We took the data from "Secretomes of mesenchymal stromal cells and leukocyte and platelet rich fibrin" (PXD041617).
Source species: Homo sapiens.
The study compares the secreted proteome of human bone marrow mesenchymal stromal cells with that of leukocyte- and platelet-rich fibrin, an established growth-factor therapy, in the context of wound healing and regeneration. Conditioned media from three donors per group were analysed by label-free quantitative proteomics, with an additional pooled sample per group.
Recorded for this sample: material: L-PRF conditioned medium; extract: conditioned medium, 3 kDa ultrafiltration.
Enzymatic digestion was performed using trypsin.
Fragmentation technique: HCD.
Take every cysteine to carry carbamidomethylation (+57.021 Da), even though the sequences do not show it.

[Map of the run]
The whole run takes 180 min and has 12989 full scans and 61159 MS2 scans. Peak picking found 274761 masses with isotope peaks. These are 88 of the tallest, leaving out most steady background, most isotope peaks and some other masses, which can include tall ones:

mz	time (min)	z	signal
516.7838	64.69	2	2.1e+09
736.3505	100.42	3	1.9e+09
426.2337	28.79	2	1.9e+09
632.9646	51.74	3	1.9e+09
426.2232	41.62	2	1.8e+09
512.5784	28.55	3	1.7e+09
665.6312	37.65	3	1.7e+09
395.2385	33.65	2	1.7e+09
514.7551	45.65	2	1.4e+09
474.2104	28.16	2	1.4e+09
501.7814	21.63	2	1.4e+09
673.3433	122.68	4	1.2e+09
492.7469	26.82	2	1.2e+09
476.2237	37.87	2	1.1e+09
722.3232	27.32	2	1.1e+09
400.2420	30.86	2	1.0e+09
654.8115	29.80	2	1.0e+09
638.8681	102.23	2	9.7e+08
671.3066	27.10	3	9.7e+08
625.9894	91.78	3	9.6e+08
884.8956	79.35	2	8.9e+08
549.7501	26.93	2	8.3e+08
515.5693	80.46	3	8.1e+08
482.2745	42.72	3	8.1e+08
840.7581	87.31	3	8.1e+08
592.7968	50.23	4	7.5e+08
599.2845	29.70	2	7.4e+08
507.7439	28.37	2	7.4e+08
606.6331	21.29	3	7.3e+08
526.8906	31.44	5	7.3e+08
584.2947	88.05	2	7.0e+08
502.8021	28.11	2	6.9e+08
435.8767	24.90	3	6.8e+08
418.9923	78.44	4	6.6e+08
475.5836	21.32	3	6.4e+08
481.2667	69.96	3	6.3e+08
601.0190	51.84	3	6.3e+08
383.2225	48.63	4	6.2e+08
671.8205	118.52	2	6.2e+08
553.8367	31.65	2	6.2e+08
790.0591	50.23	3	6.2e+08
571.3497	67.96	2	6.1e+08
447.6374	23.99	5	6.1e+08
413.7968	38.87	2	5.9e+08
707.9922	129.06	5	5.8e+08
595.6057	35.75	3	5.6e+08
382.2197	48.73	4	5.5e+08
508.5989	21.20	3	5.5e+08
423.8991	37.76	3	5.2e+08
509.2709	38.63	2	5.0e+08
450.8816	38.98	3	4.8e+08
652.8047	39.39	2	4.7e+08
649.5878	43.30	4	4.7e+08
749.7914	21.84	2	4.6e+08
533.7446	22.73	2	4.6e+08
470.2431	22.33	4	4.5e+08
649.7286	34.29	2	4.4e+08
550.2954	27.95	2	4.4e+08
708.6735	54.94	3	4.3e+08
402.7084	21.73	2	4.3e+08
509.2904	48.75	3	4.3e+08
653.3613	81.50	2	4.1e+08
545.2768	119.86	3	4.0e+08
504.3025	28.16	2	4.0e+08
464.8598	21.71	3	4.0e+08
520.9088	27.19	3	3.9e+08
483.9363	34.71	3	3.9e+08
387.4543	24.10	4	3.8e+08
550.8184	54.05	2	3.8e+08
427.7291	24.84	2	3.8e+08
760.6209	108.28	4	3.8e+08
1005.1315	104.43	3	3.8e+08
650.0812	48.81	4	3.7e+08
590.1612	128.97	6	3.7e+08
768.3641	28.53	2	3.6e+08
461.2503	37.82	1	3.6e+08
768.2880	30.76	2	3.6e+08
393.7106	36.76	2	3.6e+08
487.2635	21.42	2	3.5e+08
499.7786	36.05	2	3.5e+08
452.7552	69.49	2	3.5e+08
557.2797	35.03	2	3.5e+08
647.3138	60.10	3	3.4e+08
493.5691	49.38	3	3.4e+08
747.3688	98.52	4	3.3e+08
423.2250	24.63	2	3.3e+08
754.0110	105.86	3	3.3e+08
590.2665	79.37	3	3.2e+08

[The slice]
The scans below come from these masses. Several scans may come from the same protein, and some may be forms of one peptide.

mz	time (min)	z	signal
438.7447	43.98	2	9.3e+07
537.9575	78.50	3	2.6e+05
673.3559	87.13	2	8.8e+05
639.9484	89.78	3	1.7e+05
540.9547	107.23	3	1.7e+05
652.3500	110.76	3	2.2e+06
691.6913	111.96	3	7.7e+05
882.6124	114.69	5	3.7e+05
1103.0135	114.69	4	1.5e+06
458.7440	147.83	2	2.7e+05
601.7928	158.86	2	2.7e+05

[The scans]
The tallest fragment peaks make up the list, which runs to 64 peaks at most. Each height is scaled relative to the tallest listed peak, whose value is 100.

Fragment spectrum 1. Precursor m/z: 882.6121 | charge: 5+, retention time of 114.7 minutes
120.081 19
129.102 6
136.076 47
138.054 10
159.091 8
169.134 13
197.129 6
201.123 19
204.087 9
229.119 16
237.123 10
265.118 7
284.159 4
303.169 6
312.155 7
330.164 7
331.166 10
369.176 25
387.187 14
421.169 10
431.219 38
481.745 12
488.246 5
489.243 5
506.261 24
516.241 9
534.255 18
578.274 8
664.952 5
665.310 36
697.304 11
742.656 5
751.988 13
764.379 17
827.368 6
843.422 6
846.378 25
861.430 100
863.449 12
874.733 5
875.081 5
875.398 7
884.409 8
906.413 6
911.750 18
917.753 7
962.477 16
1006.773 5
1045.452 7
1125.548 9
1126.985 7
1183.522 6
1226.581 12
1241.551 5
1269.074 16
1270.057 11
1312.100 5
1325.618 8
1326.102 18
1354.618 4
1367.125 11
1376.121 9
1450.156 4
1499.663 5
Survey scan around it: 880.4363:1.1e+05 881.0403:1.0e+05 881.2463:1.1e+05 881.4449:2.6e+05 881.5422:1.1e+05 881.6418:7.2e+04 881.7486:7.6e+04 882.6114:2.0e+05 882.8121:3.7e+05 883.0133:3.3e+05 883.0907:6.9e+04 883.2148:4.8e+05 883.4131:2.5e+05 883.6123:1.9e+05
Sequences that fit:
1. DLTGFPGPLNDQDNEDCINRHNVYIN[Deamidated]GITYTPVSSTNEK - unlikely
2. DLTGFPGPLNDQDNEDCINRHN[Deamidated]VYINGITYTPVSSTNEK - unlikely
3. DLTGFPGPLN[Deamidated]DQDNEDCINRHNVYINGITYTPVSSTNEK - unlikely
4. DLTGFPGPLNDQDN[Deamidated]EDCINRHNVYINGITYTPVSSTNEK - unlikely
The fragments leave the site open.
From: Alpha-2-macroglobulin (A2M, P01023), if the peptide is right
Ion assignments (best match): 861.430 = y(8), 136.076 = imm. Y, 431.219 = y(8)^2+, 665.310 = y(6), 369.176 = b(4)-H2O, 506.261 = a(5), 201.123 = a(2), 120.081 = imm. F, 534.255 = b(5), 764.379 = y(7), 229.119 = b(2), 962.477 = y(9), 387.187 = b(4), 169.134 = internal PV-CO, 481.745 = y(9)^2+, 1226.581 = y(11), 237.123 = y(4)-H2O^2+, 516.241 = b(5)-H2O, 1125.548 = y(10), 578.274 = y(5), 265.118 = internal TY, 312.155 = b(3)-H2O, 330.164 = b(3), 197.129 = internal PV, 129.102 = y(1)-H2O, 843.422 = y(8)-H2O, 1183.522 = b(31)^3+, 874.733 = b(23)^3+, 284.159 = internal PVS

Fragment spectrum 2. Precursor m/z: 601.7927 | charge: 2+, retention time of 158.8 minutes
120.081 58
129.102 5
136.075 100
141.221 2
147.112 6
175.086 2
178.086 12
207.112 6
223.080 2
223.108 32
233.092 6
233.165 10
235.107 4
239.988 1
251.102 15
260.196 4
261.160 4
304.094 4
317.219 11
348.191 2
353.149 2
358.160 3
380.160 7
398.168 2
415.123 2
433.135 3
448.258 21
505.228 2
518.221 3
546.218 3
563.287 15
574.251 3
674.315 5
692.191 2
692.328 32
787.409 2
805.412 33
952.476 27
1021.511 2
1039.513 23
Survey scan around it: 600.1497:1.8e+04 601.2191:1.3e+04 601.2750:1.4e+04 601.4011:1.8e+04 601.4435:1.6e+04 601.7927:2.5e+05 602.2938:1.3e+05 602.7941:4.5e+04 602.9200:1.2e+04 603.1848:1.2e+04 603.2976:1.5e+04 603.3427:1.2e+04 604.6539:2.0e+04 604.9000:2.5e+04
Sequences that fit:
1. YSFLEDMGLK - confident
From: Alpha-2-macroglobulin (A2M, P01023)
Ion assignments: 136.075 = imm. Y, 120.081 = imm. F, 805.412 = y(7), 223.108 = a(2), 692.328 = y(6), 952.476 = y(8), 1039.513 = y(9), 448.258 = y(4), 563.287 = y(5), 251.102 = b(2), 317.219 = y(3), 233.165 = internal FL-CO, 380.160 = b(3)-H2O, 207.112 = internal SF-CO, 233.092 = b(2)-H2O, 147.112 = y(1), 674.315 = y(6)-H2O, 129.102 = y(1)-H2O, 304.094 = internal DMG, 260.196 = y(2), 235.107 = internal SF, 261.160 = internal FL, 358.160 = internal LED, 433.135 = internal EDMG, 1021.511 = y(9)-H2O, 787.409 = y(7)-H2O, 348.191 = internal SFL, 505.228 = internal FLED, 398.168 = b(3)

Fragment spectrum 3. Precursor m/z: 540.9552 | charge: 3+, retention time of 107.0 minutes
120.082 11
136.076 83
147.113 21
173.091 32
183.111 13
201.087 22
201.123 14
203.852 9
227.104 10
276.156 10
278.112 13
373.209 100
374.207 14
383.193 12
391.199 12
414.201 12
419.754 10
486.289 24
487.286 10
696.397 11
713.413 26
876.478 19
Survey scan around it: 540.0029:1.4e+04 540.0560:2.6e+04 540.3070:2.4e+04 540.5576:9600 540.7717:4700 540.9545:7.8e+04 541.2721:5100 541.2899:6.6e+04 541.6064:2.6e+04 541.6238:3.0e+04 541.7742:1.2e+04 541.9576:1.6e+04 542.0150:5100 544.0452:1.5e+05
Sequences that fit:
1. AELSASSVYNLLPEK - confident
From: Alpha-2-macroglobulin (A2M, P01023)
Ion assignments: 373.209 = y(3), 136.076 = imm. Y, 173.091 = a(2), 713.413 = y(6), 486.289 = y(4), 201.087 = b(2), 147.113 = y(1), 876.478 = y(7), 201.123 = internal LS, 183.111 = internal LS-H2O, 278.112 = internal YN, 383.193 = b(4)-H2O, 391.199 = internal YNL, 696.397 = y(6)-NH3, 276.156 = y(2), 227.104 = internal PE

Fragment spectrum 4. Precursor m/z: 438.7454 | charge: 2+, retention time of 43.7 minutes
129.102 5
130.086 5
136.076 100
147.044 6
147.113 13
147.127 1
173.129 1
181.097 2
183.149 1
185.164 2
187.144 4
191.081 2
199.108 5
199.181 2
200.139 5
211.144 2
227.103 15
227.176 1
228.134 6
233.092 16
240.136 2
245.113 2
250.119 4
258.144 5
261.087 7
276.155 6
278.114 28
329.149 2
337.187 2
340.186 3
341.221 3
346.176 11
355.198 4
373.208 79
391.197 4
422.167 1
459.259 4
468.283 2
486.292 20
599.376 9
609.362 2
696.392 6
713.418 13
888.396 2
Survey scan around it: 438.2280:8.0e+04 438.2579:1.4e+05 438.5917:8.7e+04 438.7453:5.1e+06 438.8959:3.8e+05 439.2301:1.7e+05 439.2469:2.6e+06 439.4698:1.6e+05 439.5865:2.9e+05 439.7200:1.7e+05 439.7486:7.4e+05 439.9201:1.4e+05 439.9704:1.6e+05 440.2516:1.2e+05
Sequences that fit:
1. YNLLPEK - possible
2. YNILPEK - possible
Mass alone cannot separate the I and L versions.
From: Alpha-2-macroglobulin (A2M, P01023) (or a close relative)
Ion assignments (best match): 136.076 = imm. Y, 373.208 = y(3), 278.114 = b(2), 486.292 = y(4), 227.103 = internal PE, 147.113 = y(1), 713.418 = y(6), 599.376 = y(5), 261.087 = b(2)-NH3, 696.392 = y(6)-NH3, 276.155 = y(2), 228.134 = internal NL, 199.108 = internal PE-CO, 129.102 = y(1)-H2O, 130.086 = y(1)-NH3, 258.144 = y(2)-H2O, 200.139 = internal NL-CO, 355.198 = y(3)-H2O, 250.119 = a(2), 391.197 = b(3), 340.186 = internal LPE, 341.221 = internal NLL, 468.283 = y(4)-H2O, 199.181 = internal LL-CO, 211.144 = internal LP, 183.149 = internal LP-CO, 227.176 = internal LL

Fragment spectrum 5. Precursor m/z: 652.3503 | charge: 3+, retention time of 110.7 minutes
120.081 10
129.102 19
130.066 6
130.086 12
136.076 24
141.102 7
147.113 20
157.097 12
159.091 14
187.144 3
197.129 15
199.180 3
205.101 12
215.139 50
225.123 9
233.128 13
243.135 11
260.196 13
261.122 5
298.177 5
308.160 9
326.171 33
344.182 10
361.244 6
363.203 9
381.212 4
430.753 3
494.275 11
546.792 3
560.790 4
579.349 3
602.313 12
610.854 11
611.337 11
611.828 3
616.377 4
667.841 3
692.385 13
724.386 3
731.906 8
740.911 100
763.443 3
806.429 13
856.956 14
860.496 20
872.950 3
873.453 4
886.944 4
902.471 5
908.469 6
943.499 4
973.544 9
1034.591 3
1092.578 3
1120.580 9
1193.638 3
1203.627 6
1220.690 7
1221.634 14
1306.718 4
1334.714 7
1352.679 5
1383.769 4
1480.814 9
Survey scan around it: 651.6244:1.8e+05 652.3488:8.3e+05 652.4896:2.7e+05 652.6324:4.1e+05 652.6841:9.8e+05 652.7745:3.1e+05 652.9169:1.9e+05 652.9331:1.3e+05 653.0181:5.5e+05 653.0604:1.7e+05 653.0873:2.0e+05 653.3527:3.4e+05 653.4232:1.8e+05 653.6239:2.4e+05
Sequences that fit:
1. ELTMPYSVIRGEAFTLK - confident
From: Alpha-2-macroglobulin (A2M, P01023)
Ion assignments: 740.911 = y(13)^2+, 215.139 = a(2), 326.171 = b(3)-H2O, 136.076 = imm. Y, 147.113 = y(1), 129.102 = y(1)-H2O, 856.956 = y(15)^2+, 806.429 = y(14)^2+, 260.196 = y(2), 233.128 = internal PY-CO, 692.385 = y(12)^2+, 130.086 = y(1)-NH3, 243.135 = b(2), 610.854 = y(11)^2+, 120.081 = imm. F, 344.182 = b(3), 225.123 = b(2)-H2O, 1480.814 = y(13), 731.906 = y(13)-H2O^2+, 1220.690 = y(11), 361.244 = y(3), 261.122 = internal PY, 1383.769 = y(12), 579.349 = y(5), 1034.591 = y(9)

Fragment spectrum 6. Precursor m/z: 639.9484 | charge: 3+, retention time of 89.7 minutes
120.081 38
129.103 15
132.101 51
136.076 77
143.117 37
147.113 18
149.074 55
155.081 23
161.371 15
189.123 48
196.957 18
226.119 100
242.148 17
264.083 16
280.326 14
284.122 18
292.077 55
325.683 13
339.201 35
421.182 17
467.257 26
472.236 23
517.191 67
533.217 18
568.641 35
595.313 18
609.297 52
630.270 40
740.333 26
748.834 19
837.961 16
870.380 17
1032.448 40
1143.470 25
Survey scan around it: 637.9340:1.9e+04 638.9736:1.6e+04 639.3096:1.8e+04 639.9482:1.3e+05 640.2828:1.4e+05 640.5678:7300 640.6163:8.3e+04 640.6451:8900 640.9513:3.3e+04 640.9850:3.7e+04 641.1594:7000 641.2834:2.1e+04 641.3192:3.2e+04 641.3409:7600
Sequences that fit:
1. MCPQLQQYEMHGPEGL - confident
From: Alpha-2-macroglobulin (A2M, P01023)
Ion assignments: 226.119 = internal PQ, 136.076 = imm. Y, 517.191 = b(4), 292.077 = b(2), 609.297 = y(6), 132.101 = y(1), 189.123 = y(2), 1032.448 = y(9), 630.270 = b(5), 339.201 = internal PQL, 467.257 = internal PQLQ, 740.333 = y(7), 1143.470 = y(10)-NH3, 472.236 = y(5), 155.081 = internal GP, 284.122 = internal GPE, 595.313 = internal PQLQQ, 421.182 = internal HGPE, 242.148 = internal QL, 264.083 = a(2)

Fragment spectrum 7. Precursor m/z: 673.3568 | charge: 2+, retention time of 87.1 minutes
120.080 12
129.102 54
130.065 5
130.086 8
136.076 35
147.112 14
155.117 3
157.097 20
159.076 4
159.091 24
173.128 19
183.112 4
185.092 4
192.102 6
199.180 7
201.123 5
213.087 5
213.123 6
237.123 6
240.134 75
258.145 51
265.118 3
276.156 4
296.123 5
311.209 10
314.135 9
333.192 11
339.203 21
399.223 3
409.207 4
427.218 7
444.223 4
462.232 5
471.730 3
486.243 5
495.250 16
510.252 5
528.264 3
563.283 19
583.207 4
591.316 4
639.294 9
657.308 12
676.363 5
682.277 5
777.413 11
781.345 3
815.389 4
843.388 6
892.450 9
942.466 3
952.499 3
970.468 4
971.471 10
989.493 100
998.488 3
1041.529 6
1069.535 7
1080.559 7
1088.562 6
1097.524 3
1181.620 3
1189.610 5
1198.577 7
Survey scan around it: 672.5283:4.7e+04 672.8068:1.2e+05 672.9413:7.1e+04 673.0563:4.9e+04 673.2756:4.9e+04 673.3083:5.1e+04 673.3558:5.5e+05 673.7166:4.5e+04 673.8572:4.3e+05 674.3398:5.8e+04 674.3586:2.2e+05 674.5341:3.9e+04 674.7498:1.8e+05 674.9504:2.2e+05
Sequences that fit:
1. GVTVPDTITEWK - confident
From: Alpha-2-macroglobulin (A2M, P01023) (or a close relative)
Ion assignments: 989.493 = y(8), 240.134 = b(3)-H2O, 129.102 = a(2), 258.145 = b(3), 159.091 = imm. W, 339.203 = b(4)-H2O, 157.097 = b(2), 173.128 = internal VT-CO, 563.283 = y(4), 495.250 = y(8)^2+, 147.112 = y(1), 657.308 = internal PDTITE, 333.192 = y(2), 777.413 = y(6), 314.135 = internal PDT, 130.086 = y(1)-NH3, 427.218 = internal PDTI, 1088.562 = y(9), 296.123 = internal PDT-H2O, 1189.610 = y(10), 462.232 = y(3), 201.123 = internal VT, 213.087 = internal PD, 486.243 = y(8)-H2O^2+, 676.363 = y(5), 444.223 = y(3)-H2O, 185.092 = internal PD-CO, 183.112 = internal VT-H2O, 528.264 = internal PDTIT

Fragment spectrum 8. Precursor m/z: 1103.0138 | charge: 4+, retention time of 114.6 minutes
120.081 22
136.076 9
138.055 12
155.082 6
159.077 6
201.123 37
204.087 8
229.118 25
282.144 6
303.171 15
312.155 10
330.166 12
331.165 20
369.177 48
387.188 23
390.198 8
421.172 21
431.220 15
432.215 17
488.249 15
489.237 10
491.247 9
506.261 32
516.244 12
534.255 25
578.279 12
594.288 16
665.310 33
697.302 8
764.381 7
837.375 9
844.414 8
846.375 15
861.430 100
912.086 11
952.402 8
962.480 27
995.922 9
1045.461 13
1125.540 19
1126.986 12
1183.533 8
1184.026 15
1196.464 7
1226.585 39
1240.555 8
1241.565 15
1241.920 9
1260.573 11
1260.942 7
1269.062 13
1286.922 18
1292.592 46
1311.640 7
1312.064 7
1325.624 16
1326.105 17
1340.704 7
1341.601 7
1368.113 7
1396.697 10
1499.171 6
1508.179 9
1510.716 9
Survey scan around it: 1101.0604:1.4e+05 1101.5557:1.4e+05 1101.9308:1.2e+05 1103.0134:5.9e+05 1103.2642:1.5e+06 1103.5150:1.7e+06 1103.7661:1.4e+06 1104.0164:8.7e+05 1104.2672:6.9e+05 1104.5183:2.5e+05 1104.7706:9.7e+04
Sequences that fit:
1. DLTGFPGPLN[Deamidated]DQDNEDCINRHNVYINGITYTPVSSTNEK - unlikely
2. DLTGFPGPLNDQDN[Deamidated]EDCINRHNVYINGITYTPVSSTNEK - unlikely
3. DLTGFPGPLNDQDNEDCIN[Deamidated]RHNVYINGITYTPVSSTNEK - unlikely
4. DLTGFPGPLNDQDNEDCINRHN[Deamidated]VYINGITYTPVSSTNEK - unlikely
The fragments leave the site open.
From: Alpha-2-macroglobulin (A2M, P01023), if the peptide is right
Ion assignments (best match): 861.430 = y(8), 369.177 = b(4)-H2O, 1292.592 = y(34)^3+, 1226.585 = y(11), 201.123 = a(2), 665.310 = y(6), 506.261 = a(5), 962.480 = y(9), 534.255 = b(5), 229.118 = b(2), 387.188 = b(4), 120.081 = imm. F, 1125.540 = y(10), 431.220 = y(8)^2+, 578.279 = y(5), 330.166 = b(3), 516.244 = b(5)-H2O, 312.155 = b(3)-H2O, 1396.697 = y(13), 491.247 = y(4), 136.076 = imm. Y, 390.198 = y(3), 1183.533 = b(31)^3+, 844.414 = y(8)-NH3, 1312.064 = b(23)^2+, 764.381 = y(7), 159.077 = internal TG, 155.082 = internal PG

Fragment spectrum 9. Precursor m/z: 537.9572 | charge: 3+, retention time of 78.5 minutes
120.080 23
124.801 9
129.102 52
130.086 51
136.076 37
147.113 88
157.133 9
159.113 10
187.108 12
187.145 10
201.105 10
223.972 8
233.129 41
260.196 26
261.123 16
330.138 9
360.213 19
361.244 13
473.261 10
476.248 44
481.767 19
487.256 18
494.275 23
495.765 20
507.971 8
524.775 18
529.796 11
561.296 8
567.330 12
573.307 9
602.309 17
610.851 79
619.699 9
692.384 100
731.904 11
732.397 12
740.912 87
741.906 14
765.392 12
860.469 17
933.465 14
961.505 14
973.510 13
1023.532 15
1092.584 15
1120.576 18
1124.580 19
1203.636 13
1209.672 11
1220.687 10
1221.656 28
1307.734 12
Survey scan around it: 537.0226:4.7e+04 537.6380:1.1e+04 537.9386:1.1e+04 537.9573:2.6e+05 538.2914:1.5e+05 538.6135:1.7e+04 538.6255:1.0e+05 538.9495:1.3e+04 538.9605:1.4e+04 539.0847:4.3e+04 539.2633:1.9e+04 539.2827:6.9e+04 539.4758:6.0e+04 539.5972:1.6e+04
Against scan 5, this peptide measures about 343.18 Da lighter. The peaks in common include that scan's y(1), y(2), y(3), y(11), y(11)^2+, y(12)^2+ and y(13)^2+.
Sequences that fit:
1. MPYSVIRGEAFTLK - confident
From: Alpha-2-macroglobulin (A2M, P01023)
Ion assignments: 692.384 = y(12)^2+, 147.113 = y(1), 740.912 = y(13)^2+, 610.851 = y(11)^2+, 129.102 = y(1)-H2O, 130.086 = y(1)-NH3, 233.129 = internal PY-CO, 136.076 = imm. Y, 260.196 = y(2), 494.275 = y(13)^3+, 120.080 = imm. F, 261.123 = internal PY, 361.244 = y(3), 187.108 = internal SV, 732.397 = y(13)-NH3^2+, 731.904 = y(13)-H2O^2+, 1220.687 = y(11), 159.113 = internal SV-CO, 201.105 = a(2)

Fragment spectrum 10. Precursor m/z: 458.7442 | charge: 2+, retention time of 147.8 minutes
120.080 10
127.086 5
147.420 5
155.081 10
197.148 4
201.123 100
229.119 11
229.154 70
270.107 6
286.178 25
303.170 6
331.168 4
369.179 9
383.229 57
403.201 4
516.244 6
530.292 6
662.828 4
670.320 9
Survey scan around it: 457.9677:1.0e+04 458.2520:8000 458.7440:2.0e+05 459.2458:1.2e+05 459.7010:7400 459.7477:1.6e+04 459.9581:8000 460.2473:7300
Sequences that fit:
1. DLTGFPGPL - confident
From: Alpha-2-macroglobulin (A2M, P01023)
Ion assignments: 201.123 = a(2), 229.154 = y(2), 383.229 = y(4), 286.178 = y(3), 229.119 = b(2), 155.081 = internal PG, 120.080 = imm. F, 369.179 = b(4)-H2O, 670.320 = b(7)-H2O, 516.244 = b(5)-H2O, 530.292 = y(5), 127.086 = internal PG-CO, 403.201 = internal TGFP

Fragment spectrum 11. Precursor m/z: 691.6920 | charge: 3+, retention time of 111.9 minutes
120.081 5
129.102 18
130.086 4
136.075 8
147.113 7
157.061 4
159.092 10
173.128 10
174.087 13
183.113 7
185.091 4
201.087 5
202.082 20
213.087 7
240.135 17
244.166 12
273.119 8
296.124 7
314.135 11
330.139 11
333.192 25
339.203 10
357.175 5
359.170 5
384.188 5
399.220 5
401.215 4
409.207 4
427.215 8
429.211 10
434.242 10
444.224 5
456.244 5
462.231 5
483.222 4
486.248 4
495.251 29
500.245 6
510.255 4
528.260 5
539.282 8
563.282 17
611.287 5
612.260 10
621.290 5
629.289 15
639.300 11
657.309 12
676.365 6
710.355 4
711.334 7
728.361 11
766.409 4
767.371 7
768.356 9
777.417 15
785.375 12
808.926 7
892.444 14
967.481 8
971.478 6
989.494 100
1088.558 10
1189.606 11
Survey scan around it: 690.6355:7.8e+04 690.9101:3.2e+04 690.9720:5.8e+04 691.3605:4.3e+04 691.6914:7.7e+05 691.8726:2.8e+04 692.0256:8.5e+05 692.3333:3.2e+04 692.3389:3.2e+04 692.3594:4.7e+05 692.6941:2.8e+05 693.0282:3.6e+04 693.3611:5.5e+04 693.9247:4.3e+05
Against scan 7, the neutral mass is about 727.36 Da heavier. Recurring here: scan 7's y(3), y(4), y(5), y(6), y(8), y(8)^2+, y(9) and y(10).
Sequences that fit:
1. NSAGVAEVGVTVPDTITEWK - confident
From: Alpha-2-macroglobulin (A2M, P01023)
Ion assignments: 989.494 = y(8), 495.251 = y(8)^2+, 333.192 = y(2), 202.082 = b(2), 129.102 = y(1)-H2O, 563.282 = y(4), 629.289 = b(7), 777.417 = y(6), 892.444 = y(7), 174.087 = a(2), 785.375 = b(9), 657.309 = internal PDTITE, 1189.606 = y(10), 314.135 = internal PDT, 330.139 = b(4), 728.361 = b(8), 429.211 = b(5), 159.092 = imm. W, 1088.558 = y(9), 612.260 = b(7)-NH3, 768.356 = b(9)-NH3, 273.119 = b(3), 967.481 = b(11)-H2O, 296.124 = internal PDT-H2O, 213.087 = internal PD, 711.334 = b(8)-NH3, 767.371 = b(9)-H2O, 147.113 = y(1), 676.365 = y(5), 500.245 = b(6), 971.478 = y(8)-H2O, 201.087 = internal AE, 611.287 = b(7)-H2O, 357.175 = internal GVAE, 444.224 = y(3)-H2O, 462.231 = y(3), 486.248 = y(8)-H2O^2+, 710.355 = b(8)-H2O, 185.091 = internal PD-CO, 401.215 = a(5), 483.222 = b(6)-NH3, 130.086 = y(1)-NH3

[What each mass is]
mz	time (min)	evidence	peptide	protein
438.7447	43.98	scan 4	YNLLPEK (I or L uncertain)	A2M (or a close relative)
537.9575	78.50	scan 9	MPYSVIRGEAFTLK	A2M
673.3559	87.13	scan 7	GVTVPDTITEWK	A2M (or a close relative)
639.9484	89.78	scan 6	MCPQLQQYEMHGPEGL	A2M
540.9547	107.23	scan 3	AELSASSVYNLLPEK	A2M
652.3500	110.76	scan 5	ELTMPYSVIRGEAFTLK	A2M
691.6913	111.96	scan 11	NSAGVAEVGVTVPDTITEWK	A2M
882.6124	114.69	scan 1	DLTGFPGPLNDQDNEDCINRHNVYIN[Deamidated]GITYTPVSSTNEK (only a guess)	A2M, if the peptide is right
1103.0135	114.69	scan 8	DLTGFPGPLN[Deamidated]DQDNEDCINRHNVYINGITYTPVSSTNEK (only a guess)	A2M, if the peptide is right
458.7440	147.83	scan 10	DLTGFPGPL	A2M
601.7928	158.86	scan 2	YSFLEDMGLK	A2M

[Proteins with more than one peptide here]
- Scans 2, 3, 4, 5, 6, 7, 9, 10 and 11: 9 peptides of Alpha-2-macroglobulin (A2M, P01023). These scans cover residues 611-634, 667-676, 688-703, 747-766 and 795-811 of its 1474 residues. 2 of the peptides could also come from a close relative. Scans 1 and 8 may belong here too.